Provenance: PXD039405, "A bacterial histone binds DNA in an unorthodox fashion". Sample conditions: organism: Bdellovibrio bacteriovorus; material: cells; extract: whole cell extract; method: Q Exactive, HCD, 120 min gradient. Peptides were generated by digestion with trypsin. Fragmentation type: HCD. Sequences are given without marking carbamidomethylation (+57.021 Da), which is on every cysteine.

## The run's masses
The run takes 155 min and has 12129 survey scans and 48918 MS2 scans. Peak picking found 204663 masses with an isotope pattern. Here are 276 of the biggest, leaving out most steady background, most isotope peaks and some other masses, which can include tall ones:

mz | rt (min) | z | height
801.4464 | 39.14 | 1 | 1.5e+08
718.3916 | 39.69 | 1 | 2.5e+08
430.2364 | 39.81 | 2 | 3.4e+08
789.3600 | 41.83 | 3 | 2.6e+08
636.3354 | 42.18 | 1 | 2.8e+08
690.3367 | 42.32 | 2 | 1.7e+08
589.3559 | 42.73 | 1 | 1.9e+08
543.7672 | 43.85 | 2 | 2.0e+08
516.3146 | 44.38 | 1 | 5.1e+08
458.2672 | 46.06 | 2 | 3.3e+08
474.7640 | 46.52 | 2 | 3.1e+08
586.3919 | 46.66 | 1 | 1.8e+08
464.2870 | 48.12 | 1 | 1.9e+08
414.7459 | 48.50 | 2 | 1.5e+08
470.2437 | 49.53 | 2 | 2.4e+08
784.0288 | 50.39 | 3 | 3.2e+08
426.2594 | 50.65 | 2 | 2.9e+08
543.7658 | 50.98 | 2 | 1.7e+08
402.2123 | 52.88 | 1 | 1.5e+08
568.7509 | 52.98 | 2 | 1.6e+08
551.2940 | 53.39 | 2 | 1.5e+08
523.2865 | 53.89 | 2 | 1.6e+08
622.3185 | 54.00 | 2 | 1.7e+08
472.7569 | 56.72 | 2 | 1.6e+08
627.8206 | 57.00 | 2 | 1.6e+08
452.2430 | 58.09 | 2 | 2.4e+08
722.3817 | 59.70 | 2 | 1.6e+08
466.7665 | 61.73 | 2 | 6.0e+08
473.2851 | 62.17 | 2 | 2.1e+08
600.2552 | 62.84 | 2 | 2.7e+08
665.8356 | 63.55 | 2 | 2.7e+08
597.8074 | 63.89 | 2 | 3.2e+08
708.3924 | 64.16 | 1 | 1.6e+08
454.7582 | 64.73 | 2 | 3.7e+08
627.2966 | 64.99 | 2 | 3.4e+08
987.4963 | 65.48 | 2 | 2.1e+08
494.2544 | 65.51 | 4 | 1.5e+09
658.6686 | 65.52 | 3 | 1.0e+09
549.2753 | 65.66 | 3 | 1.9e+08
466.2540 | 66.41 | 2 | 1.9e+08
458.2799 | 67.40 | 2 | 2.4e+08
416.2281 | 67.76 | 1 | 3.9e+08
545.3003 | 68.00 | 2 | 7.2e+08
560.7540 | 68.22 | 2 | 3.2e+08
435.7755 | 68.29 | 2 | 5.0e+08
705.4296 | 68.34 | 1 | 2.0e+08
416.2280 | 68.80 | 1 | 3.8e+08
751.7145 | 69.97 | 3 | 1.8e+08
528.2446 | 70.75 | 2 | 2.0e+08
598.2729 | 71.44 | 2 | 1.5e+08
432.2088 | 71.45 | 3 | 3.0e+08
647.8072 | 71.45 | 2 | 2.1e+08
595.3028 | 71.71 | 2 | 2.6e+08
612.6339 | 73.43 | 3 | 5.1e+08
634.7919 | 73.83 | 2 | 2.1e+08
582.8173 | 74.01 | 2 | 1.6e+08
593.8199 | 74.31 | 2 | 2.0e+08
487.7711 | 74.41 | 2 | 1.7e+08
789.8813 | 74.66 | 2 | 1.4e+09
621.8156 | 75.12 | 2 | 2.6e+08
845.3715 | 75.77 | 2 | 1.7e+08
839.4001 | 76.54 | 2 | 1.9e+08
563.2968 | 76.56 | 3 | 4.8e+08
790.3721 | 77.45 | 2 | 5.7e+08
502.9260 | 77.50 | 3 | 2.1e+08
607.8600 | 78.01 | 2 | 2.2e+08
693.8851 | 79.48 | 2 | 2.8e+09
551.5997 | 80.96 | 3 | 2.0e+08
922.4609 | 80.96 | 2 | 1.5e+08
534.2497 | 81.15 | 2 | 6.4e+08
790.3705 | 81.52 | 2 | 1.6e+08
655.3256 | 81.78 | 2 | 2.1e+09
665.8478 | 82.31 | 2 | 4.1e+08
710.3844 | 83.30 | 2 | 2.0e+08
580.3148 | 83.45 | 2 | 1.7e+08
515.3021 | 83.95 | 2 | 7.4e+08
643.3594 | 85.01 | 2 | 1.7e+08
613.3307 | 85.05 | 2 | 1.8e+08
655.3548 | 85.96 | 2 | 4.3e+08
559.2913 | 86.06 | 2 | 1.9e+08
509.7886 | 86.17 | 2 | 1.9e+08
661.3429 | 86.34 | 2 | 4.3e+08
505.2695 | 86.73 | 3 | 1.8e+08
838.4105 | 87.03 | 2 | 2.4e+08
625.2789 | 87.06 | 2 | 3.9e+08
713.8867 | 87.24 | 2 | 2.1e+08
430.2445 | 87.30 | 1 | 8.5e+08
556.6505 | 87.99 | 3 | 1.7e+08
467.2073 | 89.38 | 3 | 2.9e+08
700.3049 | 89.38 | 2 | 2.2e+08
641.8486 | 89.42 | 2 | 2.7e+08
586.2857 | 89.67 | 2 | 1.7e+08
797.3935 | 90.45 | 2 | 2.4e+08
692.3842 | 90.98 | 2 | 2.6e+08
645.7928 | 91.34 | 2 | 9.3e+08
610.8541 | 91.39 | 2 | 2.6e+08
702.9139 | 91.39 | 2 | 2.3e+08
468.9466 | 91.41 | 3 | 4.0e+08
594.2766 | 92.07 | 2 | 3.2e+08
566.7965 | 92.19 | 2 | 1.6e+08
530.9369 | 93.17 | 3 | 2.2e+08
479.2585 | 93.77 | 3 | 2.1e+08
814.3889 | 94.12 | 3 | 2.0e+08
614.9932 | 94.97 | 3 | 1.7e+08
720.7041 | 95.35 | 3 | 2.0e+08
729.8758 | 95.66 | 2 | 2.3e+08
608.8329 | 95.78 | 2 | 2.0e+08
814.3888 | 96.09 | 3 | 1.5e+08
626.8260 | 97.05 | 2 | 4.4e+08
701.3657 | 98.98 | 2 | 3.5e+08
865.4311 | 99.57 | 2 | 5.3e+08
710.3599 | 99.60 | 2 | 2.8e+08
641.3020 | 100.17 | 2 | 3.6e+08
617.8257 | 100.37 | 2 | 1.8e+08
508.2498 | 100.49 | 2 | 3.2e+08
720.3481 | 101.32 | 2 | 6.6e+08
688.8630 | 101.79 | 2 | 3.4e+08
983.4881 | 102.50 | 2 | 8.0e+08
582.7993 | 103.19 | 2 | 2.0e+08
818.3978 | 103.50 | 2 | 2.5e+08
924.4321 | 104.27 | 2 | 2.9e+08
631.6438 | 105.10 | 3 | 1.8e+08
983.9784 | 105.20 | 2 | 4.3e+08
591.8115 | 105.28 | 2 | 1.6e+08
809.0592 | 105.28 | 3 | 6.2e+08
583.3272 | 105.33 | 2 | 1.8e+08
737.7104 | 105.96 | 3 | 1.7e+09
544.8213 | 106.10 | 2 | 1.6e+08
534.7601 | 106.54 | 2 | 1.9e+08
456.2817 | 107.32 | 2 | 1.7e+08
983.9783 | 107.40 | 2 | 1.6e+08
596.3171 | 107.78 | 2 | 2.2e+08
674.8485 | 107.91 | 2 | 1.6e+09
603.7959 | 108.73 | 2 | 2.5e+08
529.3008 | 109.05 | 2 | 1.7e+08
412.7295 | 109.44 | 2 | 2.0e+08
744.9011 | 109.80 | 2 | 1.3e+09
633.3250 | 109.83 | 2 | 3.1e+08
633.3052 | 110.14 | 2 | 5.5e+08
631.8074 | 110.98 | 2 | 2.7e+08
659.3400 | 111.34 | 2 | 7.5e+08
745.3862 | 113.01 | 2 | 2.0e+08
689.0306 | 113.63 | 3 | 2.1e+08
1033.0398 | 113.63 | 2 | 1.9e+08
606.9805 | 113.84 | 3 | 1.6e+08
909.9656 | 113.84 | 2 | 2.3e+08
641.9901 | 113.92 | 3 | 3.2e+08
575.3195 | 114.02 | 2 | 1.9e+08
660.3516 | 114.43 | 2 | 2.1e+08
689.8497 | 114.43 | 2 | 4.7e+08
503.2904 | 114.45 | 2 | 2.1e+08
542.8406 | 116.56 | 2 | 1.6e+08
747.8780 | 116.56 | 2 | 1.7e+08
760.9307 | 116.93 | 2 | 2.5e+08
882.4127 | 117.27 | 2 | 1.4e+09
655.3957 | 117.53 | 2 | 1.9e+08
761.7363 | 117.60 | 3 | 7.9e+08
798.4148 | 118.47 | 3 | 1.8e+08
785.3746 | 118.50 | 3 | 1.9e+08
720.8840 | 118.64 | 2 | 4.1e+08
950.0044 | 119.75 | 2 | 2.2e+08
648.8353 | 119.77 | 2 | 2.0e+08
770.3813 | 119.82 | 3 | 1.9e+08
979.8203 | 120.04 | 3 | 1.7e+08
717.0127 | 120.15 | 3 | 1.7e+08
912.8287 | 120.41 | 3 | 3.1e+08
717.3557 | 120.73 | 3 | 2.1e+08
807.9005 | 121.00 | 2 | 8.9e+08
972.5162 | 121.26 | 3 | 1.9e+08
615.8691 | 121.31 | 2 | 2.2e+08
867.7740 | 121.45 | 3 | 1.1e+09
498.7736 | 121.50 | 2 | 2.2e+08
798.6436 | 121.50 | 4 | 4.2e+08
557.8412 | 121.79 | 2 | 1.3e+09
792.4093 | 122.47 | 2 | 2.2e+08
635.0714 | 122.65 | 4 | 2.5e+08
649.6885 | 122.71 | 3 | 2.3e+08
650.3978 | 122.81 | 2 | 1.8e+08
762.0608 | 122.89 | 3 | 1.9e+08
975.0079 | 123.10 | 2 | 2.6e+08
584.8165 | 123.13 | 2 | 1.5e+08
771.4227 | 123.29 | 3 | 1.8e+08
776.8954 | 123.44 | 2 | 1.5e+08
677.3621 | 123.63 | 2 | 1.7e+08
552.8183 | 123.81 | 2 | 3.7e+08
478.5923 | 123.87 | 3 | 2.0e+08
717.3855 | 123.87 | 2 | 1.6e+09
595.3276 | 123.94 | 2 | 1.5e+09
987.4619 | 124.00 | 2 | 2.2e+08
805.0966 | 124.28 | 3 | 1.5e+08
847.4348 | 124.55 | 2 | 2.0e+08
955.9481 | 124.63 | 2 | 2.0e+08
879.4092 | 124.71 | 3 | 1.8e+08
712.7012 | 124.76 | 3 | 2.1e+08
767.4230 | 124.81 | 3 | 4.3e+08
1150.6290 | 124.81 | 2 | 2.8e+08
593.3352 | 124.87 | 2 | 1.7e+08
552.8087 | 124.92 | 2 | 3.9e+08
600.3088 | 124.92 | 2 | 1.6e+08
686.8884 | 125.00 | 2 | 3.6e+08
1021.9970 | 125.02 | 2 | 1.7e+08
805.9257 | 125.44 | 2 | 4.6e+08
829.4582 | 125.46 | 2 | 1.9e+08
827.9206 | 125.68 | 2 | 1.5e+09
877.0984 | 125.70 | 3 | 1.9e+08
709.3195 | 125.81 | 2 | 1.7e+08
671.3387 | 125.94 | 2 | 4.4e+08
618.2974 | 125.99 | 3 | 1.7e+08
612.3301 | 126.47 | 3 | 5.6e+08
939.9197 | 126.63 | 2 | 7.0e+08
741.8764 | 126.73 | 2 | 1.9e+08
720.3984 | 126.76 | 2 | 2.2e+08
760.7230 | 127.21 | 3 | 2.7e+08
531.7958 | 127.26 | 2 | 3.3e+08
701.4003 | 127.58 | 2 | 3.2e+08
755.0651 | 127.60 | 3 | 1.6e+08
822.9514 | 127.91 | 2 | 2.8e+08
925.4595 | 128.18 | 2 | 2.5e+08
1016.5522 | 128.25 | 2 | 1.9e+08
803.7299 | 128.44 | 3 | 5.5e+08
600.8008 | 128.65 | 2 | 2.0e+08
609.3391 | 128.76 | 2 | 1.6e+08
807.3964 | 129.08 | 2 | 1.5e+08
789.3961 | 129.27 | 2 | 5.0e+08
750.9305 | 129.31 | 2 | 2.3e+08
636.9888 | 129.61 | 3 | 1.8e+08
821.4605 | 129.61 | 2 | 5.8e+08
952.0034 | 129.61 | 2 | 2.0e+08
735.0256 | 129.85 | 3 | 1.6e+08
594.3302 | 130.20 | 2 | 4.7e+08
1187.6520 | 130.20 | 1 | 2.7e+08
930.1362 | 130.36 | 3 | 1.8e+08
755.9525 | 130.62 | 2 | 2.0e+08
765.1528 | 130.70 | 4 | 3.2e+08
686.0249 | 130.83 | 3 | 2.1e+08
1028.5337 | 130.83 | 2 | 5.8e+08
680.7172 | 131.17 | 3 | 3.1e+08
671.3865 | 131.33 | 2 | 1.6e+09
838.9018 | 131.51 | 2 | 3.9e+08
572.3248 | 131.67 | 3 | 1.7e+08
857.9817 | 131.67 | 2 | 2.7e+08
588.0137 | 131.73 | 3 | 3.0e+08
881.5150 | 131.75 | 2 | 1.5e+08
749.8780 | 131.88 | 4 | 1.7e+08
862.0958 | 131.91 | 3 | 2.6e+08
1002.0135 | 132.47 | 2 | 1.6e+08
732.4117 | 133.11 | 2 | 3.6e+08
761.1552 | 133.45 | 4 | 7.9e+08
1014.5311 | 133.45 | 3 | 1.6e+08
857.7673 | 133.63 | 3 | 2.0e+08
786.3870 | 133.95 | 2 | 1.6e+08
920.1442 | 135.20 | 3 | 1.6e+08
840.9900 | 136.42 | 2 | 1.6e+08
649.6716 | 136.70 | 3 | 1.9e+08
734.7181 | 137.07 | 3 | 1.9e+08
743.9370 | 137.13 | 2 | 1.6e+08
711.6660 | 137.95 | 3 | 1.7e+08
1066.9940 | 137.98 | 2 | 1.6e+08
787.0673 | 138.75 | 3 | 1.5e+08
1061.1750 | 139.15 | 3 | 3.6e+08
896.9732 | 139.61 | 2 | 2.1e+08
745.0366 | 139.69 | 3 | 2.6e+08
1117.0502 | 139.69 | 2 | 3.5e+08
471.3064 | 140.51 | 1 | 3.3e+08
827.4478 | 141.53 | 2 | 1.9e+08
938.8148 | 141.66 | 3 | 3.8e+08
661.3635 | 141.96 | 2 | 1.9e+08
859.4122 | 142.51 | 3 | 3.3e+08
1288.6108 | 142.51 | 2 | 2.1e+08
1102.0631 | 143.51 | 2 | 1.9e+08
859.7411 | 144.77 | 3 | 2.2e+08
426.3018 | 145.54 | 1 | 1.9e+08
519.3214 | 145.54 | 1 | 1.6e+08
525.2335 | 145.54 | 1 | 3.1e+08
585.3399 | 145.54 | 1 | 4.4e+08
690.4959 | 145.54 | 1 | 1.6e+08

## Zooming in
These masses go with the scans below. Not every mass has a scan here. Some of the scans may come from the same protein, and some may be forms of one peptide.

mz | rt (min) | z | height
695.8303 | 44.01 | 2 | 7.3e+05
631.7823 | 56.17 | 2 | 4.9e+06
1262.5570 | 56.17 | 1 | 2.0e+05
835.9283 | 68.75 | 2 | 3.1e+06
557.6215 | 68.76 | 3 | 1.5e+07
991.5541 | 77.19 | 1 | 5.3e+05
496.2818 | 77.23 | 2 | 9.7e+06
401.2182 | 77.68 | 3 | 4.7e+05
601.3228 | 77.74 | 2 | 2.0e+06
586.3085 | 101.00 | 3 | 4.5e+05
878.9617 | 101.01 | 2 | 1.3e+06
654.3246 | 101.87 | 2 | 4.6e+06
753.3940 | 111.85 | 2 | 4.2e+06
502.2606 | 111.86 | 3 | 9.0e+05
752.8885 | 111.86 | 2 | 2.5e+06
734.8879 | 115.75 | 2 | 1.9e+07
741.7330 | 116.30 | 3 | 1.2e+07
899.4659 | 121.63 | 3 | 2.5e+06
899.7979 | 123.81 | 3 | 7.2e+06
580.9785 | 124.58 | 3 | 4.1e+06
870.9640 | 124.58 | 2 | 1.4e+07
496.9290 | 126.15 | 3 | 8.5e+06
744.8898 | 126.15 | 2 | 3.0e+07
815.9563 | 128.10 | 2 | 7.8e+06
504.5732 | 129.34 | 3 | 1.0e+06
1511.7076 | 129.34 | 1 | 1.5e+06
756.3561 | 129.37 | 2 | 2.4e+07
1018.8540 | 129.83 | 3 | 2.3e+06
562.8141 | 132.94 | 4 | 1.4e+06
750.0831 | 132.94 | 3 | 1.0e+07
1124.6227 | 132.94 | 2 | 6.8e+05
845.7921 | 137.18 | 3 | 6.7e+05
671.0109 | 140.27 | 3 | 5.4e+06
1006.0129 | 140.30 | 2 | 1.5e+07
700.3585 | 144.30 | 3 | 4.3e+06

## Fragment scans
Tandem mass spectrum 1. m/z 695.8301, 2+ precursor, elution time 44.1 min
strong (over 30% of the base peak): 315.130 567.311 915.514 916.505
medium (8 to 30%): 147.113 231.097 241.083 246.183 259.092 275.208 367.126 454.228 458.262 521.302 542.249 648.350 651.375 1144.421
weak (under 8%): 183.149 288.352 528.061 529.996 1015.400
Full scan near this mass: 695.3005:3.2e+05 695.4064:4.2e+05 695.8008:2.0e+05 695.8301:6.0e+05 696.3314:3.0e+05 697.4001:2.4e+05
Peptide: EEGCPIDSEVKK
Confidence: strong, 90%
Protein: Electron transfer flavoprotein-ubiquinone oxidoreductase (etf-QO, Q6MPB3)
Fragment assignments: 147.11 [y1], 231.10 [a2], 241.08 [b2-H2O], 259.09 [b2], 275.21 [y2], 458.26 [y8²⁺], 542.25 [internal-PIDSE], 915.51 [y8]

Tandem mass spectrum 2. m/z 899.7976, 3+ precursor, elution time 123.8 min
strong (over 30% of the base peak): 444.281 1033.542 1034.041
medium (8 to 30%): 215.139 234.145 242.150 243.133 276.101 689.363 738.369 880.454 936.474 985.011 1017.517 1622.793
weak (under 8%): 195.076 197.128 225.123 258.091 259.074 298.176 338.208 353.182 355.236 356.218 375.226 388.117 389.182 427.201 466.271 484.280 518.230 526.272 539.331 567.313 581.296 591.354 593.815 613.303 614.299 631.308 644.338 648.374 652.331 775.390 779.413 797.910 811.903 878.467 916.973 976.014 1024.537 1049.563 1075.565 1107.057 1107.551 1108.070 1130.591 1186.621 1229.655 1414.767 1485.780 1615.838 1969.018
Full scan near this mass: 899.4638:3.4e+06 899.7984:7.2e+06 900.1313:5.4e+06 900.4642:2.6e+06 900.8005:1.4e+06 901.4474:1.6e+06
Peptide: EIIQM[Oxidation]PPGTVEAGQVIHTMGFPLSK at M+1
Confidence: very strong, 99%
Protein: Electron transfer flavoprotein-ubiquinone oxidoreductase (etf-QO, Q6MPB3)
Fragment assignments: 215.14 [a2], 225.12 [b2-H2O], 234.15 [y2], 242.15 [internal-IQ], 243.13 [b2], 276.10 [internal-QM[Oxidation]], 298.18 [internal-PLS], 338.21 [b3-H2O], 353.18 [internal-PPGT], 355.24 [internal-IIQ], 356.22 [b3], 389.18 [internal-IQM[Oxidation]], 444.28 [y4], 466.27 [b4-H2O], 484.28 [b4], 567.31 [b5-CH4SO], 581.30 [internal-PPGTVE], 591.35 [y5], 613.30 [b5-H2O], 631.31 [b5], 648.37 [y6], 779.41 [y7], 880.45 [y8], 936.47 [y18²⁺], 976.01 [y19-H2O²⁺], 985.01 [y19²⁺], 1017.52 [y9], 1024.54 [y20-H2O²⁺], 1033.54 [y20²⁺], 1034.04 [y20²⁺ 13C], 1107.06 [y21²⁺], 1107.55 [y21²⁺ 13C], 1130.59 [y10], 1229.66 [y11], 1414.77 [y13], 1485.78 [y14], 1969.02 [y19]

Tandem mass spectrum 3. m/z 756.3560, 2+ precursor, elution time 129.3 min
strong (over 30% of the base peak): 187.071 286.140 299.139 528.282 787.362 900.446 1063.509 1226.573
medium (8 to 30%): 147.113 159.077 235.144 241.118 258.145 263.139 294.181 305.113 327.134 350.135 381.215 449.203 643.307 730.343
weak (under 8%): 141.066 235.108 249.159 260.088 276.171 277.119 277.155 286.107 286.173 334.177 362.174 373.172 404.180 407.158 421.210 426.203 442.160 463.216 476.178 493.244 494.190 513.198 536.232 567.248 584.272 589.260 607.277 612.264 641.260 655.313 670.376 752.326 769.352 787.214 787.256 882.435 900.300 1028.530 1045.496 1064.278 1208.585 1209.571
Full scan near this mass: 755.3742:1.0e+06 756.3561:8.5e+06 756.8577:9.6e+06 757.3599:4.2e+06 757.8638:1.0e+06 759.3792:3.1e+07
Peptide: DAVYYLGSDFSFK
Confidence: very strong, 99%
Protein: Electron transfer flavoprotein-ubiquinone oxidoreductase (etf-QO, Q6MPB3)
Fragment assignments: 147.11 [y1], 159.08 [a2], 187.07 [b2], 235.11 [internal-FS], 235.14 [internal-VY-CO], 258.15 [a3], 260.09 [internal-GSD], 263.14 [internal-VY], 276.17 [y2-H2O], 277.16 [y2-NH3], 286.14 [b3], 294.18 [y2], 299.14 [internal-YY-CO], 327.13 [internal-YY], 334.18 [internal-AVY], 350.14 [internal-SDF], 373.17 [internal-LGSD], 381.22 [y3], 407.16 [internal-GSDF], 421.21 [a4], 426.20 [internal-VYY], 449.20 [b4], 528.28 [y4], 584.27 [a5], 612.26 [b5], 643.31 [y5], 730.34 [y6], 769.35 [y7-H2O], 787.36 [y7], 882.44 [y8-H2O], 900.45 [y8], 1045.50 [y9-H2O], 1063.51 [y9], 1226.57 [y10]

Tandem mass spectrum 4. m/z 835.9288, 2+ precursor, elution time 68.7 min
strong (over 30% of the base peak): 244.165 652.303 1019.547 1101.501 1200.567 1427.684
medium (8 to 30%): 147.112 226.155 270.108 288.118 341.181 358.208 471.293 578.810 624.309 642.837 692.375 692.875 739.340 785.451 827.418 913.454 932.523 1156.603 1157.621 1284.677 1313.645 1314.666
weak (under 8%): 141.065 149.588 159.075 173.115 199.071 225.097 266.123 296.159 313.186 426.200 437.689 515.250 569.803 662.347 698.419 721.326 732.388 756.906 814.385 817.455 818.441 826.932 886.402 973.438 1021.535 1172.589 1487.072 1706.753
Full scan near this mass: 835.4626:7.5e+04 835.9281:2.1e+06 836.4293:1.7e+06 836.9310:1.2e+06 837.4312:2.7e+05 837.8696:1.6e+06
Peptide: ASEVGAHSFSGAVLNPK
Confidence: very strong, 99%
Protein: Electron transfer flavoprotein-ubiquinone oxidoreductase (etf-QO, Q6MPB3)
Fragment assignments: 141.07 [b2-H2O], 147.11 [y1], 159.08 [b2], 225.10 [internal-HS], 226.16 [y2-H2O], 244.17 [y2], 266.12 [internal-GAH], 270.11 [b3-H2O], 288.12 [b3], 341.18 [y3-NH3], 358.21 [y3], 426.20 [b5-H2O], 471.29 [y4], 515.25 [b6], 569.80 [y11-H2O²⁺], 578.81 [y11²⁺], 624.31 [a7], 642.84 [y13²⁺], 652.30 [b7], 692.38 [y14²⁺], 698.42 [y7], 721.33 [b8-H2O], 739.34 [b8], 756.91 [y15²⁺], 785.45 [y8], 826.93 [precursor-H2O²⁺], 827.42 [precursor-NH3²⁺], 886.40 [b9], 932.52 [y9], 973.44 [b10], 1019.55 [y10], 1101.50 [b12], 1156.60 [y11], 1200.57 [b13], 1284.68 [y13], 1313.65 [b14], 1427.68 [b15]

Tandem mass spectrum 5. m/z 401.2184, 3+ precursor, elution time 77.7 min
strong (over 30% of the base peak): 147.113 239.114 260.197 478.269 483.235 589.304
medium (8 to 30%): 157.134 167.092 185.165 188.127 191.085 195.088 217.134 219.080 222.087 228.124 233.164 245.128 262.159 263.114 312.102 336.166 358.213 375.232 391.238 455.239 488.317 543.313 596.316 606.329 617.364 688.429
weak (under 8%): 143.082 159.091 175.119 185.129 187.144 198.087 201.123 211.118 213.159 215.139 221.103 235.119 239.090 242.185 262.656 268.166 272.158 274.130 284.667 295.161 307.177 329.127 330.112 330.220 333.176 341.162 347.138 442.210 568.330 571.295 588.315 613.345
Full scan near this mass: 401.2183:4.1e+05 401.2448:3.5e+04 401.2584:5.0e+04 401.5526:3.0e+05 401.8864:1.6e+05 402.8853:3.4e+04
Peptide: THPFLQSMLK
Confidence: very strong, 99%
Protein: Electron transfer flavoprotein-ubiquinone oxidoreductase (etf-QO, Q6MPB3)
Fragment assignments: 147.11 [y1], 191.09 [internal-SM-CO], 211.12 [a2], 217.13 [internal-PF-CO], 219.08 [internal-SM], 221.10 [b2-H2O], 235.12 [internal-HP], 239.11 [b2], 242.19 [y2-H2O], 245.13 [internal-PF], 260.20 [y2], 329.13 [internal-QSM-H2O], 336.17 [b3], 347.14 [internal-QSM], 358.21 [internal-PFL], 391.24 [y3], 455.24 [a4], 478.27 [y4], 483.24 [b4], 588.32 [y5-H2O], 589.30 [y5-NH3], 596.32 [b5], 606.33 [y5]

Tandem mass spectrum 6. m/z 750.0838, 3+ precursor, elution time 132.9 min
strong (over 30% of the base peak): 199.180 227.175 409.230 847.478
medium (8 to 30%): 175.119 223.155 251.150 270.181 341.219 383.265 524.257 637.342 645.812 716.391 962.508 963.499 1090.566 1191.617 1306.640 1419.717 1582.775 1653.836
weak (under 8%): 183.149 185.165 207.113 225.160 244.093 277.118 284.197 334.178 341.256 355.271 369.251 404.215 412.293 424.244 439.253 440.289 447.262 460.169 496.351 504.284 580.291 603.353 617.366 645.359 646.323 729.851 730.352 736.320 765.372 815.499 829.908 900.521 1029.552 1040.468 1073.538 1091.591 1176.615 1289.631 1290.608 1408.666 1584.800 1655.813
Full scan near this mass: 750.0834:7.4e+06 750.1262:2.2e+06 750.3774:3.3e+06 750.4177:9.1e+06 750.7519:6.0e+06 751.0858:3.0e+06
Peptide: IIVGLVAYLDTQDPLLDPHR
Confidence: very strong, 99%
Protein: Electron transfer flavoprotein-ubiquinone oxidoreductase (etf-QO, Q6MPB3)
Fragment assignments: 175.12 [y1], 199.18 [a2], 227.18 [b2], 244.09 [internal-QD], 270.18 [internal-IVG], 284.20 [internal-LVA], 334.18 [internal-VAY], 341.22 [internal-GLVA], 355.27 [a4], 369.25 [internal-VGLV], 383.27 [b4], 409.23 [y3], 424.24 [y7²⁺], 439.25 [internal-DPLL], 447.26 [internal-LVAY], 460.17 [internal-DTQD], 496.35 [b5], 524.26 [y4], 637.34 [y5], 847.48 [y7], 962.51 [y8], 1073.54 [y9-NH3], 1090.57 [y9], 1191.62 [y10], 1306.64 [y11], 1419.72 [y12], 1582.78 [y13], 1653.84 [y14]
Probable co-eluting peptide: HLPLDFHPMAMPAAQYFEAIALQDAAK [z=4] - 251.15 [b2], 404.22 [y4], 645.36 [y6], 716.39 [y7], 900.52 [y9], 1029.55 [y10], 1290.61 [b11]

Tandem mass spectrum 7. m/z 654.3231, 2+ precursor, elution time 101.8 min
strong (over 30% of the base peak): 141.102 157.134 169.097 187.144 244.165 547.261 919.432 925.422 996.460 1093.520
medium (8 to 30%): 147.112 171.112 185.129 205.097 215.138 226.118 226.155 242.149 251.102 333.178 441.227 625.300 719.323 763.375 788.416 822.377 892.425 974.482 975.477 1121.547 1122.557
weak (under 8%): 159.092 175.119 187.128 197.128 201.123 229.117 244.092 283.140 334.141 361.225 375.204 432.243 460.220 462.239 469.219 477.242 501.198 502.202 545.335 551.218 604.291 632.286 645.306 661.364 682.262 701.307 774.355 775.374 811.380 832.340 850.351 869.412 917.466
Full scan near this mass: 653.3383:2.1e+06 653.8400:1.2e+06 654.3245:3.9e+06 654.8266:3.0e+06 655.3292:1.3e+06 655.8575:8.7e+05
Peptide: TLPAGGWYSMPK
Confidence: strong, 90%
Protein: Electron transfer flavoprotein-ubiquinone oxidoreductase (etf-QO, Q6MPB3)
Fragment assignments: 141.10 [internal-PA-CO], 147.11 [y1], 159.09 [immonium W], 169.10 [internal-PA], 187.14 [a2], 197.13 [b2-H2O], 215.14 [b2], 226.12 [internal-PAG], 226.16 [y2-H2O], 244.17 [y2], 251.10 [internal-YS], 283.14 [internal-PAGG], 375.20 [y3], 462.24 [y4], 469.22 [internal-PAGGW], 547.26 [y10²⁺], 625.30 [y5], 632.29 [internal-PAGGWY], 811.38 [y6], 925.42 [y8], 996.46 [y9], 1093.52 [y10]
Probable co-eluting peptide: AIFGEGDALVADK [z=2] - 185.13 [b2], 333.18 [y3], 432.24 [y4], 788.42 [y8], 974.48 [y10], 1121.55 [y11]

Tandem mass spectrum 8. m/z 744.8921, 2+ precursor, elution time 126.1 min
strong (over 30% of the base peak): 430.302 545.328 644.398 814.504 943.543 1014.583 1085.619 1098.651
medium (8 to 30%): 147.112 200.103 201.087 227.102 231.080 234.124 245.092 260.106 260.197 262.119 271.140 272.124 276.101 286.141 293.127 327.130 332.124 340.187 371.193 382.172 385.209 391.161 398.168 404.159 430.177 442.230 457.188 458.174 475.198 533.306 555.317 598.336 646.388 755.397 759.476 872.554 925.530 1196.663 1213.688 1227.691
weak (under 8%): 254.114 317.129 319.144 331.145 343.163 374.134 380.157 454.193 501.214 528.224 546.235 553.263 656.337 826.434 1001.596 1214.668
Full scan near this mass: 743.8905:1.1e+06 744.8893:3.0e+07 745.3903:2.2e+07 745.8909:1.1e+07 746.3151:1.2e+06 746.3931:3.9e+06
Peptide: SGMQAAEAVVDGLIK
Confidence: very strong, 99%
Protein: Electron transfer flavoprotein-ubiquinone oxidoreductase (etf-QO, Q6MPB3)
Fragment assignments: 147.11 [y1], 200.10 [internal-QA], 201.09 [internal-AE], 254.11 [internal-AAE-H2O], 260.11 [internal-MQ], 260.20 [y2], 271.14 [internal-QAA], 272.12 [internal-AAE], 276.10 [b3], 286.14 [internal-DGL], 317.13 [internal-GMQ], 331.15 [internal-MQA], 343.16 [internal-AAEA], 371.19 [internal-AEAV], 385.21 [internal-AVVD], 404.16 [b4], 430.30 [y4], 457.19 [b5-H2O], 458.17 [b5-NH3], 475.20 [b5], 528.22 [b6-H2O], 545.33 [y5], 546.24 [b6], 598.34 [y12-H2O²⁺], 644.40 [y6], 814.50 [y8], 925.53 [y9-H2O], 943.54 [y9], 1014.58 [y10], 1085.62 [y11], 1213.69 [y12]

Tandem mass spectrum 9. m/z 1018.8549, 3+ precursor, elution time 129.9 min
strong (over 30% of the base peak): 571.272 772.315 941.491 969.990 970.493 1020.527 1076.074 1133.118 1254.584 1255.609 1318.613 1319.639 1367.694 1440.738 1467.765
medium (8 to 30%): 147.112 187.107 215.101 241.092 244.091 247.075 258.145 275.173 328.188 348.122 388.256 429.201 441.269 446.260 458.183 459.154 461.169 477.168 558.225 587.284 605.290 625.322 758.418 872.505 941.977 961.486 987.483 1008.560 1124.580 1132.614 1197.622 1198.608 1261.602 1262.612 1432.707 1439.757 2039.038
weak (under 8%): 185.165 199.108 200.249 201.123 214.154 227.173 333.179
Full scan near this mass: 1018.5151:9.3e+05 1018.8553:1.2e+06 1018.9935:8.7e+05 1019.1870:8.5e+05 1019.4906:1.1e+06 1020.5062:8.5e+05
Peptide: ETMDVDVLIVGGGSAGLSCALHLQNQIQK at M+1
Confidence: strong, 90%
Protein: Electron transfer flavoprotein-ubiquinone oxidoreductase (etf-QO, Q6MPB3)
Fragment assignments: 147.11 [y1], 258.15 [y2-NH3], 275.17 [y2], 328.19 [internal-DVL], 348.12 [internal-TMD], 388.26 [y3], 429.20 [internal-DVDV], 441.27 [internal-DVLI], 459.15 [b4-H2O], 461.17 [internal-MDVD], 477.17 [b4], 558.23 [b5-H2O], 758.42 [y6], 772.32 [b7-H2O], 941.49 [y18²⁺], 961.49 [y19-NH3²⁺], 969.99 [y19²⁺], 970.49 [y19²⁺ 13C], 1008.56 [y8], 1076.07 [y21²⁺], 1132.61 [y22²⁺], 1133.12 [y22²⁺ 13C], 1439.76 [y12]

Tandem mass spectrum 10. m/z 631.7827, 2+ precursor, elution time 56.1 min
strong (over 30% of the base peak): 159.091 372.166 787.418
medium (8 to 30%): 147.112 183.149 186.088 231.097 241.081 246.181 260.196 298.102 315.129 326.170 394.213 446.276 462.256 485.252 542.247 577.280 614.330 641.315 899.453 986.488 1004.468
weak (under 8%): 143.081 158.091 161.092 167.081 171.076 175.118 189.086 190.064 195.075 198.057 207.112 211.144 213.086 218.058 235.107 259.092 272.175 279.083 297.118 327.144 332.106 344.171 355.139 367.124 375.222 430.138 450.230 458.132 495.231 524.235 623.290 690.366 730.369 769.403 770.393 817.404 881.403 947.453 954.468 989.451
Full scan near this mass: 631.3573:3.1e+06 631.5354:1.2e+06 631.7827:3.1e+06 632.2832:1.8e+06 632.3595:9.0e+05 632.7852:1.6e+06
Relative to scan 1, this peptide measures about 128.09 Da lighter. Recurring here: that scan's b2 and y1. Moved by the same mass, divided by the ion's charge: scan 1's y8 to 787.42 (y7 here), y8²⁺ to 394.21 (y7²⁺ here).
Peptide: EEGCPIDSEVK
Confidence: very strong, 99%
Protein: Electron transfer flavoprotein-ubiquinone oxidoreductase (etf-QO, Q6MPB3)
Fragment assignments: 147.11 [y1], 231.10 [a2], 241.08 [b2-H2O], 246.18 [y2], 259.09 [b2], 298.10 [b3-H2O], 326.17 [internal-PID], 332.11 [internal-DSE], 375.22 [y3], 394.21 [y7²⁺], 458.13 [b4-H2O], 462.26 [y4], 542.25 [internal-PIDSE], 577.28 [y5], 641.32 [internal-PIDSEV], 690.37 [y6], 769.40 [y7-H2O], 770.39 [y7-NH3], 787.42 [y7], 947.45 [y8], 1004.47 [y9]

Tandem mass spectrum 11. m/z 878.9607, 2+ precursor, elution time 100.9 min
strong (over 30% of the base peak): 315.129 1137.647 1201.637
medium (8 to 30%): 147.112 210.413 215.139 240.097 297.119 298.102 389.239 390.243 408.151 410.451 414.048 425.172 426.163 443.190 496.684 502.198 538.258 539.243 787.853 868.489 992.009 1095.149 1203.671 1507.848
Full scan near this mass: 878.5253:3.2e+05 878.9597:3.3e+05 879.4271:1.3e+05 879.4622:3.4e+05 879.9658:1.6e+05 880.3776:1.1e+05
Peptide: QGEQIPEQM[Oxidation]IVVLEK
Confidence: strong, 90%
Protein: Electron transfer flavoprotein-ubiquinone oxidoreductase (etf-QO, Q6MPB3)
Fragment assignments: 147.11 [y1], 297.12 [b3-H2O], 298.10 [b3-NH3], 315.13 [b3], 389.24 [y3], 425.17 [b4-H2O], 426.16 [b4-NH3], 443.19 [b4], 502.20 [internal-PEQM[Oxidation]], 538.26 [b5-H2O], 539.24 [b5-NH3], 1137.65 [y10-CH4SO], 1201.64 [y10]

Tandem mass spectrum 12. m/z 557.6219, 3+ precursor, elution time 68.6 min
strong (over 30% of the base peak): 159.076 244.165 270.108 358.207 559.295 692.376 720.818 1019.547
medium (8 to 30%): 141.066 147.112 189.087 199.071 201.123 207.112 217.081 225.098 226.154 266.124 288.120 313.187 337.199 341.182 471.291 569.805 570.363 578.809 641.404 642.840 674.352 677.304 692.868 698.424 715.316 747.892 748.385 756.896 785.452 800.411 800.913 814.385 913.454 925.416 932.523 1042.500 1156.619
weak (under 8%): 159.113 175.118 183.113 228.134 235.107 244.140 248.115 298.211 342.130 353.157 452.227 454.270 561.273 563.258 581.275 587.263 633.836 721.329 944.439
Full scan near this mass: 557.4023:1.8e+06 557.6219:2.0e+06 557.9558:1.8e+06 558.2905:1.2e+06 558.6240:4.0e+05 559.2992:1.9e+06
The same neutral mass as scan 4, in a different charge state and at about the same time. Shared peaks include that scan's y8, y9, y10, y11, y11²⁺, y13²⁺, y14²⁺ and y15²⁺.
Peptide: ASEVGAHSFSGAVLNPK
Confidence: very strong, 99%
Protein: Electron transfer flavoprotein-ubiquinone oxidoreductase (etf-QO, Q6MPB3)
Fragment assignments: 141.07 [b2-H2O], 147.11 [y1], 159.08 [b2], 189.09 [internal-SE-CO], 199.07 [internal-SE-H2O], 207.11 [internal-SF-CO], 217.08 [internal-SE], 225.10 [internal-HS], 226.15 [y2-H2O], 228.13 [internal-LN], 235.11 [internal-SF], 244.17 [y2], 266.12 [internal-GAH], 270.11 [b3-H2O], 288.12 [b3], 341.18 [y3-NH3], 353.16 [internal-GAHS], 358.21 [y3], 454.27 [y4-NH3], 471.29 [y4], 569.81 [y11-H2O²⁺], 570.36 [y5], 578.81 [y11²⁺], 633.84 [y13-H2O²⁺], 641.40 [y6], 642.84 [y13²⁺], 692.38 [y14²⁺], 698.42 [y7], 721.33 [b8-H2O], 747.89 [y15-H2O²⁺], 748.39 [y15-NH3²⁺], 756.90 [y15²⁺], 785.45 [y8], 800.41 [y16²⁺], 800.91 [y16²⁺ 13C], 932.52 [y9], 1019.55 [y10], 1156.62 [y11]

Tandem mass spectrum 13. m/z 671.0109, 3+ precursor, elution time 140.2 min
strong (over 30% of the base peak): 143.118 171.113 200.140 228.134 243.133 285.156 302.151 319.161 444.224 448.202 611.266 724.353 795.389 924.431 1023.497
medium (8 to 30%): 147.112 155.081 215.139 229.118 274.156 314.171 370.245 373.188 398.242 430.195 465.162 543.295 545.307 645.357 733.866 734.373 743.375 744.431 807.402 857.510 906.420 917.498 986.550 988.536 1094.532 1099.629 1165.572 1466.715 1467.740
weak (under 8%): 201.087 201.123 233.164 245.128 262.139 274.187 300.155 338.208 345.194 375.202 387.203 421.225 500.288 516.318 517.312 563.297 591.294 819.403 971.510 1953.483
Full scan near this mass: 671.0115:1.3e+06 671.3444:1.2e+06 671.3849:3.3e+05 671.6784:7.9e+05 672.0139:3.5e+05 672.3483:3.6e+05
Peptide: GINIFPGFAAVEALYEGDK
Confidence: very strong, 99%
Protein: Electron transfer flavoprotein-ubiquinone oxidoreductase (etf-QO, Q6MPB3)
Fragment assignments: 143.12 [a2], 147.11 [y1], 155.08 [internal-PG], 171.11 [b2], 200.14 [internal-IN-CO], 201.09 [internal-EA], 201.12 [internal-VE-CO], 228.13 [internal-IN], 229.12 [internal-VE], 245.13 [internal-FP], 262.14 [y2], 285.16 [b3], 300.16 [internal-AVE], 302.15 [internal-FPG], 314.17 [internal-EAL], 319.16 [y3], 370.25 [a4], 373.19 [internal-PGFA], 375.20 [internal-NIF], 398.24 [b4], 430.20 [y4-H2O], 444.22 [internal-PGFAA], 448.20 [y4], 465.16 [internal-YEGD], 517.31 [a5], 543.30 [internal-PGFAAV], 545.31 [b5], 611.27 [y5], 724.35 [y6], 733.87 [y14²⁺], 734.37 [y14²⁺ 13C], 795.39 [y7], 807.40 [y15²⁺], 906.42 [y8-H2O], 917.50 [b9], 924.43 [y8], 971.51 [b10-NH3], 988.54 [b10], 1023.50 [y9], 1094.53 [y10], 1165.57 [y11], 1466.72 [y14]

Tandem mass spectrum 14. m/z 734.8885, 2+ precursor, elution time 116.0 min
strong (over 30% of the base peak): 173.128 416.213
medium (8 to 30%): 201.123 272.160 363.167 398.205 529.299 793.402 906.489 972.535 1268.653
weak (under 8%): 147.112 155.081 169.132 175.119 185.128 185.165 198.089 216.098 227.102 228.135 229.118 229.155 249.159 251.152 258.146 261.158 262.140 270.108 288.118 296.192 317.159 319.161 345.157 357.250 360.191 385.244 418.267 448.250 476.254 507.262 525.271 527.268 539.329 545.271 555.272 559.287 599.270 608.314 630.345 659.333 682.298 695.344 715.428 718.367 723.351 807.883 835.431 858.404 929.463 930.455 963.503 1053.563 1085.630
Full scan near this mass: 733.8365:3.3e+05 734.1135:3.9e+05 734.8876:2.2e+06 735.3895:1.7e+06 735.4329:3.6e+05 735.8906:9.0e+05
Peptide: SIGGTFIYTLPGDK
Confidence: weak, 50%
Runners-up: SIGGTFIYTIPGDK (weak, 50%)
Leucine and isoleucine cannot be told apart here.
Protein: Electron transfer flavoprotein-ubiquinone oxidoreductase (etf-QO, Q6MPB3)
Fragment assignments, assuming the first: 147.11 [y1], 155.08 [internal-PG], 173.13 [a2], 198.09 [internal-GGT-H2O], 201.12 [b2], 216.10 [internal-GGT], 228.14 [internal-IGG], 258.15 [b3], 261.16 [internal-FI], 262.14 [y2], 270.11 [internal-PGD], 319.16 [y3], 363.17 [internal-GGTF], 398.21 [b5-H2O], 416.21 [b5], 525.27 [internal-TFIY], 529.30 [y5], 545.27 [b6-H2O], 630.35 [y6], 793.40 [y7], 906.49 [y8], 1053.56 [b10], 1268.65 [y12]
Probable co-eluting peptide: SIALIGEAPSIVATK [z=2] - 272.16 [b3], 385.24 [b4], 418.27 [y4], 972.54 [y10]

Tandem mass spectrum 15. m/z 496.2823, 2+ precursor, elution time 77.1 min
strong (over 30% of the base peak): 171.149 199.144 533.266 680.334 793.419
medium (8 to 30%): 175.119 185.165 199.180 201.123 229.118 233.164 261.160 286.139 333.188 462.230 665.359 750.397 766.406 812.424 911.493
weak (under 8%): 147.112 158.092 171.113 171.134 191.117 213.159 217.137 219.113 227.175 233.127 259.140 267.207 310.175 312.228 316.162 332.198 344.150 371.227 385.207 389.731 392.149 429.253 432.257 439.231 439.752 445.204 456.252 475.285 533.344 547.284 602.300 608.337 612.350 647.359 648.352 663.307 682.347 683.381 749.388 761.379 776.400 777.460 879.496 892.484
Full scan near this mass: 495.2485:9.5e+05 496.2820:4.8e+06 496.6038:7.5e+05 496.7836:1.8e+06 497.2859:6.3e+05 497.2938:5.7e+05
Peptide: VVIFAEGTR
Confidence: very strong, 99%
Protein: Electron transfer flavoprotein-ubiquinone oxidoreductase (etf-QO, Q6MPB3)
Fragment assignments: 158.09 [y1-NH3], 171.15 [a2], 175.12 [y1], 185.17 [internal-VI-CO], 191.12 [internal-FA-CO], 199.14 [b2], 213.16 [internal-VI], 219.11 [internal-FA], 233.16 [internal-IF-CO], 259.14 [y2-NH3], 261.16 [internal-IF], 312.23 [b3], 316.16 [y3-NH3], 332.20 [internal-IFA], 333.19 [y3], 445.20 [y4-NH3], 462.23 [y4], 533.27 [y5], 663.31 [y6-NH3], 680.33 [y6], 776.40 [y7-NH3], 793.42 [y7], 892.48 [y8]
Probable co-eluting peptide: ILTGLGGAYK [z=2] - 147.11 [y1], 227.18 [b2], 310.18 [y2], 608.34 [y6], 665.36 [y7], 766.41 [y8], 879.50 [y9]

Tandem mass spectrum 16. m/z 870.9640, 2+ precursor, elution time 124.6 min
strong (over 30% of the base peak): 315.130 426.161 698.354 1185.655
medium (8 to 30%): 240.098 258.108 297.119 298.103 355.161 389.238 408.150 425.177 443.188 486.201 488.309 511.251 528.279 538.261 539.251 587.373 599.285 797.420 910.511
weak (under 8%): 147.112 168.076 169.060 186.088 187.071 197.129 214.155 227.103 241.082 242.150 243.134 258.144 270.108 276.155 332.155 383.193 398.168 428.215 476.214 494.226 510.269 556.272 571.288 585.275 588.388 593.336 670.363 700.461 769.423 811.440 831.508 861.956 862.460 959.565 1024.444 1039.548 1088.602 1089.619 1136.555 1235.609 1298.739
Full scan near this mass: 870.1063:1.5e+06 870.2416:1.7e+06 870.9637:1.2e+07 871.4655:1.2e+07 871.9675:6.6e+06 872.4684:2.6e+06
Against scan 11, the neutral mass is about 15.99 Da lighter. The peaks in common include scan 11's b3, b4, y1 and y3. Shifted by that mass: that scan's y10 to 1185.66.
Peptide: QGEQIPEQMIVVLEK
Confidence: very strong, 99%
Protein: Electron transfer flavoprotein-ubiquinone oxidoreductase (etf-QO, Q6MPB3)
Fragment assignments: 147.11 [y1], 168.08 [b2-H2O], 169.06 [b2-NH3], 186.09 [b2], 187.07 [internal-GE], 214.16 [internal-QI-CO], 227.10 [internal-PE], 240.10 [internal-EQ-H2O], 242.15 [internal-QI], 243.13 [internal-LE], 258.11 [internal-EQ], 258.14 [y2-H2O], 276.16 [y2], 297.12 [b3-H2O], 298.10 [b3-NH3], 315.13 [b3], 355.16 [internal-PEQ], 389.24 [y3], 425.18 [b4-H2O], 426.16 [b4-NH3], 428.22 [internal-GEQI], 443.19 [b4], 486.20 [internal-PEQM], 488.31 [y4], 528.28 [a5], 538.26 [b5-H2O], 539.25 [b5-NH3], 556.27 [b5], 587.37 [y5], 593.34 [y10²⁺], 599.29 [internal-PEQMI], 698.35 [internal-PEQMIV], 700.46 [y6], 769.42 [y13-H2O²⁺], 831.51 [y7], 861.96 [precursor-H2O²⁺], 862.46 [precursor-H2O²⁺ 13C], 959.57 [y8], 1024.44 [b9-NH3], 1088.60 [y9], 1185.66 [y10], 1235.61 [b11-H2O], 1298.74 [y11]

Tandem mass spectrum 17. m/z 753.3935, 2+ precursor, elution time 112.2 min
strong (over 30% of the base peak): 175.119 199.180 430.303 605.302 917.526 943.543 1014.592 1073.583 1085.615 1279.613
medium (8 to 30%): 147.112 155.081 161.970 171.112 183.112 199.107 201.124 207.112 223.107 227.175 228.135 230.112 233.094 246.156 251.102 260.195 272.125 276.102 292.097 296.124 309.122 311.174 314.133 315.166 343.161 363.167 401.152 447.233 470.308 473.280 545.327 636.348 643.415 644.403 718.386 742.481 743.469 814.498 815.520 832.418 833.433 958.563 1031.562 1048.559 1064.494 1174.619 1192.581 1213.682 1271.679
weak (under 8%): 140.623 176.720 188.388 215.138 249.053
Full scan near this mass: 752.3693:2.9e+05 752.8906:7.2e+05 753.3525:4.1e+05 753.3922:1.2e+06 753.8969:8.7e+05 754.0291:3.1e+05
Peptide: SGM[Oxidation]QAAEAVVDGLIK at M+1
Confidence: strong, 90%
Protein: Electron transfer flavoprotein-ubiquinone oxidoreductase (etf-QO, Q6MPB3)
Fragment assignments: 147.11 [y1], 260.20 [y2], 272.13 [internal-AAE], 292.10 [b3], 343.16 [internal-AAEA], 430.30 [y4], 545.33 [y5], 644.40 [y6], 743.47 [y7], 814.50 [y8], 943.54 [y9], 1014.59 [y10], 1085.62 [y11], 1213.68 [y12]

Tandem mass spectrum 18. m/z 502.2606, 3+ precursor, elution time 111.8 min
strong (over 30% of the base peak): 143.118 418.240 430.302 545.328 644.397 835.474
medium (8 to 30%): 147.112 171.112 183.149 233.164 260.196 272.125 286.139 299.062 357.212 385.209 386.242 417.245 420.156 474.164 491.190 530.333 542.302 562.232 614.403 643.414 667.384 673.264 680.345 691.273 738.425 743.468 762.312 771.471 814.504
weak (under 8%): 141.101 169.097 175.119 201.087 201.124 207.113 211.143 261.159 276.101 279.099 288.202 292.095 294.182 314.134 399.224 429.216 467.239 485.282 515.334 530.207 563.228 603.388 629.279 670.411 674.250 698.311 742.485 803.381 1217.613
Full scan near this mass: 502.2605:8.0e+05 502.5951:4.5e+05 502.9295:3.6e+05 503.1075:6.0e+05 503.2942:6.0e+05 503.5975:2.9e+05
Compared with scan 8, this peptide measures about 15.99 Da heavier. Recurring here: that scan's y1, y2, y4, y5, y6 and y8. Moved by the same mass: scan 8's b3 to 292.10, b4 to 420.16, b5 to 491.19, b6 to 562.23.
Peptide: SGM[Oxidation]QAAEAVVDGLIK
Confidence: very strong, 99%
Protein: Electron transfer flavoprotein-ubiquinone oxidoreductase (etf-QO, Q6MPB3)
Fragment assignments: 147.11 [y1], 260.20 [y2], 272.13 [internal-AAE], 286.14 [internal-DGL], 292.10 [b3], 385.21 [internal-AVVD], 399.22 [internal-EAVV], 420.16 [b4], 430.30 [y4], 474.16 [b5-NH3], 491.19 [b5], 545.33 [y5], 562.23 [b6], 644.40 [y6], 673.26 [b7-H2O], 674.25 [b7-NH3], 691.27 [b7], 698.31 [b8-CH4SO], 743.47 [y7], 762.31 [b8], 814.50 [y8]

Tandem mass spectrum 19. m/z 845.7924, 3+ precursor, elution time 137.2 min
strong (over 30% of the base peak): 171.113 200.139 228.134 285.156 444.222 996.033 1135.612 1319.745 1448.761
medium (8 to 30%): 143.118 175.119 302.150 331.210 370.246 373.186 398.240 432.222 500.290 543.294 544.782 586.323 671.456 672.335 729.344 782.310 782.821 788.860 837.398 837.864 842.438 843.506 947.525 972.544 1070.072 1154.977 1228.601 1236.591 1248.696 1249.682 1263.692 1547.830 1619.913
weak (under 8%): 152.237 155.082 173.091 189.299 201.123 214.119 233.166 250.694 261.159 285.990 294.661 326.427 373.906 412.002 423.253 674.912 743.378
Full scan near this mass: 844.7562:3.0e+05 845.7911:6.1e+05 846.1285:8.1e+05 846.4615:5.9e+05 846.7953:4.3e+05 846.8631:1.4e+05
Compared with scan 13, this peptide measures about 524.34 Da heavier. Recurring here: that scan's b2, b3 and b4. Moved by the same mass: scan 13's y1 to 671.46 (y6 here), y3 to 843.51 (y8 here), y4 to 972.54 (y9 here), y5 to 1135.61 (y10 here), y6 to 1248.70 (y11 here).
Peptide: GINIFPGFAAVEALYEGDKIVGVR
Confidence: very strong, 99%
Protein: Electron transfer flavoprotein-ubiquinone oxidoreductase (etf-QO, Q6MPB3)
Fragment assignments: 143.12 [a2], 155.08 [internal-PG], 171.11 [b2], 175.12 [y1], 200.14 [internal-IN-CO], 228.13 [internal-IN], 233.17 [internal-IF-CO], 261.16 [internal-IF], 285.16 [b3], 302.15 [internal-FPG], 331.21 [y3], 370.25 [a4], 373.19 [internal-PGFA], 398.24 [b4], 444.22 [internal-PGFAA], 543.29 [internal-PGFAAV], 671.46 [y6], 843.51 [y8], 972.54 [y9], 996.03 [y19²⁺], 1135.61 [y10], 1248.70 [y11]

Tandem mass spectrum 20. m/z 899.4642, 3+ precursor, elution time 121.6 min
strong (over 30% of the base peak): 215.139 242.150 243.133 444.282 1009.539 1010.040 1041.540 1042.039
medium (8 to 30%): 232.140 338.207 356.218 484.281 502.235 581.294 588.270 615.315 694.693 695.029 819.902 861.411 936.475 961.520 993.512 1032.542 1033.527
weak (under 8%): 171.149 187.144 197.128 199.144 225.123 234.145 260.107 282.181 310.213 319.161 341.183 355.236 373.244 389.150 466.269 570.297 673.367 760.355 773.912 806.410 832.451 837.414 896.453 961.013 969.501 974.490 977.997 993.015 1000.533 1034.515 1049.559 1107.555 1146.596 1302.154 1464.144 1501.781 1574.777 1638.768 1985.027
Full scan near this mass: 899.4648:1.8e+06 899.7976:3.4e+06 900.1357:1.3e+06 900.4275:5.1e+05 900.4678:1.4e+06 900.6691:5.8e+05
Peptide: EIIQMPPGTVEAGQVIHTM[Oxidation]GFPLSK
Confidence: strong, 90%
Protein: Electron transfer flavoprotein-ubiquinone oxidoreductase (etf-QO, Q6MPB3)
Fragment assignments: 215.14 [a2], 225.12 [b2-H2O], 234.15 [y2], 243.13 [b2], 338.21 [b3-H2O], 355.24 [internal-IIQ], 356.22 [b3], 444.28 [y4], 466.27 [b4-H2O], 484.28 [b4], 581.29 [internal-PPGTVE], 615.32 [b5], 832.45 [y8-CH4SO], 896.45 [y8], 961.01 [y19-CH4SO²⁺], 961.52 [y19-CH4SO²⁺ 13C], 993.02 [y19²⁺], 993.51 [y19²⁺ 13C], 1009.54 [y20-CH4SO²⁺], 1010.04 [y20-CH4SO²⁺ 13C], 1032.54 [y20-H2O²⁺], 1033.53 [y9], 1041.54 [y20²⁺], 1042.04 [y20²⁺ 13C], 1146.60 [y10], 1501.78 [y14], 1985.03 [y19]

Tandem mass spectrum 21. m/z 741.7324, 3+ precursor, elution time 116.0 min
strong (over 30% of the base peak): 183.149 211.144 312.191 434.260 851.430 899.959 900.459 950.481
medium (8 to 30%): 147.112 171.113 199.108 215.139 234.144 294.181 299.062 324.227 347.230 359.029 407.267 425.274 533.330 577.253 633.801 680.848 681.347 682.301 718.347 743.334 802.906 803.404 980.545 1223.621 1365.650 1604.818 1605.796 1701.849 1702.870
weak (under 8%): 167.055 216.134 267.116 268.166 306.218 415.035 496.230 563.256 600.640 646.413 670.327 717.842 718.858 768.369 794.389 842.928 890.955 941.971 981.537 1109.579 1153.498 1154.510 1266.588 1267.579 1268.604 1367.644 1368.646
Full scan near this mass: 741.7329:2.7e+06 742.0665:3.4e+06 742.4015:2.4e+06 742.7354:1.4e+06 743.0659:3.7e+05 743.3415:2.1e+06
Peptide: LPITPPPFHNEGNYIVSLSK
Confidence: very strong, 99%
Protein: Electron transfer flavoprotein-ubiquinone oxidoreductase (etf-QO, Q6MPB3)
Fragment assignments: 147.11 [y1], 171.11 [internal-TP-CO], 183.15 [a2], 199.11 [internal-TP], 211.14 [b2], 215.14 [internal-IT], 216.13 [y2-H2O], 234.14 [y2], 294.18 [internal-PIT-H2O], 306.22 [b3-H2O], 312.19 [internal-PIT], 324.23 [b3], 347.23 [y3], 407.27 [b4-H2O], 425.27 [b4], 434.26 [y4], 496.23 [internal-PFHN], 533.33 [y5], 646.41 [y6], 680.85 [y12²⁺], 681.35 [y12²⁺ 13C], 794.39 [y14-NH3²⁺], 802.91 [y14²⁺], 803.40 [y14²⁺ 13C], 842.93 [y15-NH3²⁺], 851.43 [y15²⁺], 890.96 [y16-H2O²⁺], 899.96 [y16²⁺], 900.46 [y16²⁺ 13C], 941.97 [y17-NH3²⁺], 950.48 [y17²⁺], 980.55 [y9], 1109.58 [y10], 1223.62 [y11], 1604.82 [y14], 1701.85 [y15]

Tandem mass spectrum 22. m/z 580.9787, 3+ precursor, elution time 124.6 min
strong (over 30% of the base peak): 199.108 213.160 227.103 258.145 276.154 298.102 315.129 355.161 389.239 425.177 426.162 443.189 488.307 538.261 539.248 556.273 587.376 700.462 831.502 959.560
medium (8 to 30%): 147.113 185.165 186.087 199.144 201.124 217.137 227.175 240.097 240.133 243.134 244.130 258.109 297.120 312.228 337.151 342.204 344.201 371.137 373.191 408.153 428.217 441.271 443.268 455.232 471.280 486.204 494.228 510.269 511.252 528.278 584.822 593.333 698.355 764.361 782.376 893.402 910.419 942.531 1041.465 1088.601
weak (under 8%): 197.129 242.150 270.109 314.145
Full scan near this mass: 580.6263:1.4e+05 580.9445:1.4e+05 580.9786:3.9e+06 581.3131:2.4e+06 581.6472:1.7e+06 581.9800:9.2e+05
Same neutral mass as scan 16, at another charge and at about the same time. Shared peaks include scan 16's y3, y4, y5, y6, y7, y8, y9 and y10²⁺.
Peptide: QGEQIPEQMIVVLEK
Confidence: very strong, 99%
Protein: Electron transfer flavoprotein-ubiquinone oxidoreductase (etf-QO, Q6MPB3)
Fragment assignments: 147.11 [y1], 185.17 [internal-IV-CO], 186.09 [b2], 199.11 [internal-PE-CO], 199.14 [internal-VV], 213.16 [internal-IV], 227.10 [internal-PE], 240.10 [internal-EQ-H2O], 242.15 [internal-QI], 243.13 [internal-LE], 258.11 [internal-EQ], 258.15 [y2-H2O], 276.15 [y2], 297.12 [b3-H2O], 298.10 [b3-NH3], 312.23 [internal-IVV], 315.13 [b3], 337.15 [internal-PEQ-H2O], 342.20 [internal-VLE], 344.20 [internal-MIV], 355.16 [internal-PEQ], 373.19 [internal-QMI], 389.24 [y3], 425.18 [b4-H2O], 426.16 [b4-NH3], 428.22 [internal-GEQI], 441.27 [internal-VVLE], 443.19 [b4], 443.27 [internal-MIVV], 471.28 [y4-NH3], 486.20 [internal-PEQM], 488.31 [y4], 528.28 [a5], 538.26 [b5-H2O], 539.25 [b5-NH3], 556.27 [b5], 584.82 [y10-NH3²⁺], 587.38 [y5], 593.33 [y10²⁺], 698.36 [internal-PEQMIV], 700.46 [y6], 764.36 [b7-H2O], 782.38 [b7], 831.50 [y7], 893.40 [b8-NH3], 910.42 [b8], 942.53 [y8-NH3], 959.56 [y8], 1041.47 [b9], 1088.60 [y9]

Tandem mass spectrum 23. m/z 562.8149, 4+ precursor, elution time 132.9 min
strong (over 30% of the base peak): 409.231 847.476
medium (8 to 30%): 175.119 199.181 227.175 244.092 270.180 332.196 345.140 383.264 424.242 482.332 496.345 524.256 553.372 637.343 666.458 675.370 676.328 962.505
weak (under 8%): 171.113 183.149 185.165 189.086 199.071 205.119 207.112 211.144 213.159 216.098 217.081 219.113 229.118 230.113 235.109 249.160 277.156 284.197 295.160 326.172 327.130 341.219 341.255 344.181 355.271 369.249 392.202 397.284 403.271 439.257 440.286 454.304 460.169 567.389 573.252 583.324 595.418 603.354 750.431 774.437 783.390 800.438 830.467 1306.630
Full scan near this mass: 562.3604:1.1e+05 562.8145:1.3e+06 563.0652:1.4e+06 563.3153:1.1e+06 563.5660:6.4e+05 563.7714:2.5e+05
Same neutral mass as scan 6, at another charge and at about the same time. Recurring here: that scan's y1, y3, y4, y5, y7, y7²⁺, y8 and y11.
Peptide: IIVGLVAYLDTQDPLLDPHR
Confidence: very strong, 99%
Protein: Electron transfer flavoprotein-ubiquinone oxidoreductase (etf-QO, Q6MPB3)
Fragment assignments: 171.11 [internal-GL], 175.12 [y1], 183.15 [internal-PL-CO], 185.17 [internal-IV-CO], 189.09 [internal-DT-CO], 199.07 [internal-DT-H2O], 199.18 [a2], 205.12 [y3²⁺], 207.11 [internal-AY-CO], 211.14 [internal-PL], 213.16 [internal-IV], 216.10 [internal-QD-CO], 217.08 [internal-DT], 227.18 [b2], 229.12 [internal-LD], 230.11 [internal-TQ], 235.11 [internal-AY], 244.09 [internal-QD], 249.16 [internal-YL-CO], 270.18 [internal-IVG], 277.16 [internal-YL], 284.20 [internal-LVA], 326.17 [internal-DPL], 327.13 [internal-DTQ-H2O], 341.22 [internal-GLVA], 345.14 [internal-DTQ], 355.27 [a4], 369.25 [internal-VGLV], 383.26 [b4], 392.20 [y3-NH3], 409.23 [y3], 424.24 [y7²⁺], 439.26 [internal-DPLL], 460.17 [internal-DTQD], 496.35 [b5], 524.26 [y4], 595.42 [b6], 637.34 [y5], 666.46 [b7], 750.43 [y6], 783.39 [y13-NH3²⁺], 847.48 [y7], 962.51 [y8], 1306.63 [y11]

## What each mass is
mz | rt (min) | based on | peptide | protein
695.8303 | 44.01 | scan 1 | EEGCPIDSEVKK | etf-QO
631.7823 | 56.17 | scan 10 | EEGCPIDSEVK | etf-QO
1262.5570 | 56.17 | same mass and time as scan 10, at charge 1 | EEGCPIDSEVK | etf-QO
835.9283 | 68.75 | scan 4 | ASEVGAHSFSGAVLNPK | etf-QO
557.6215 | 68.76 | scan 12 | ASEVGAHSFSGAVLNPK | etf-QO
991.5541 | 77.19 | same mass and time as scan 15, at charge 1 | VVIFAEGTR | etf-QO
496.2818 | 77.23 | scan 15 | VVIFAEGTR | etf-QO
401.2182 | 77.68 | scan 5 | THPFLQSMLK | etf-QO
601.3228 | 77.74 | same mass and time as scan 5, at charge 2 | THPFLQSMLK | etf-QO
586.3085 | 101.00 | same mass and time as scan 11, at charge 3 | QGEQIPEQM[Oxidation]IVVLEK | etf-QO
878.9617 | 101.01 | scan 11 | QGEQIPEQM[Oxidation]IVVLEK | etf-QO
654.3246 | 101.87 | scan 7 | TLPAGGWYSMPK | etf-QO
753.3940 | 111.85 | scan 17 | SGM[Oxidation]QAAEAVVDGLIK at M+1 | etf-QO
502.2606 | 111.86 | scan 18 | SGM[Oxidation]QAAEAVVDGLIK | etf-QO
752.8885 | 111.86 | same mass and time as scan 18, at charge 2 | SGM[Oxidation]QAAEAVVDGLIK | etf-QO
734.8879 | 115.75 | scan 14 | SIGGTFIYTLPGDK (I or L uncertain) | etf-QO
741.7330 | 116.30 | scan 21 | LPITPPPFHNEGNYIVSLSK | etf-QO
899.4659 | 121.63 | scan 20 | EIIQMPPGTVEAGQVIHTM[Oxidation]GFPLSK | etf-QO
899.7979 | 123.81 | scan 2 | EIIQM[Oxidation]PPGTVEAGQVIHTMGFPLSK at M+1 | etf-QO
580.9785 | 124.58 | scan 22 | QGEQIPEQMIVVLEK | etf-QO
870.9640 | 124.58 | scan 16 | QGEQIPEQMIVVLEK | etf-QO
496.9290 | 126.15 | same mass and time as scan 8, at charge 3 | SGMQAAEAVVDGLIK | etf-QO
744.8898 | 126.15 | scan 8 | SGMQAAEAVVDGLIK | etf-QO
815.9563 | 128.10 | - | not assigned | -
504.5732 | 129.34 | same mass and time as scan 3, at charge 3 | DAVYYLGSDFSFK | etf-QO
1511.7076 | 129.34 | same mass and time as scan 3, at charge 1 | DAVYYLGSDFSFK | etf-QO
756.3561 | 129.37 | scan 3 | DAVYYLGSDFSFK | etf-QO
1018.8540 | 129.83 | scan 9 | ETMDVDVLIVGGGSAGLSCALHLQNQIQK at M+1 | etf-QO
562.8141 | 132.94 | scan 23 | IIVGLVAYLDTQDPLLDPHR | etf-QO
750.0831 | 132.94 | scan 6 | IIVGLVAYLDTQDPLLDPHR | etf-QO
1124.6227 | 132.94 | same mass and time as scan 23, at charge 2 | IIVGLVAYLDTQDPLLDPHR | etf-QO
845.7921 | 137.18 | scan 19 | GINIFPGFAAVEALYEGDKIVGVR | etf-QO
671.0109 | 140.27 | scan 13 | GINIFPGFAAVEALYEGDK | etf-QO
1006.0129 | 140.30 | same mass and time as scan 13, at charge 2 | GINIFPGFAAVEALYEGDK | etf-QO
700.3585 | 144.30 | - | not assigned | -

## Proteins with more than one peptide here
- Scans 1, 2, 3, 4, 5, 6, 7, 8, 9, 10, 11, 12, 13, 14, 15, 16, 17, 18, 19, 20, 21, 22 and 23: 16 peptides of Electron transfer flavoprotein-ubiquinone oxidoreductase (etf-QO, Q6MPB3). These scans cover residues 14-42, 53-84, 95-139, 152-175, 201-209, 237-295, 302-311, 322-333 and 363-377 of its 578 residues.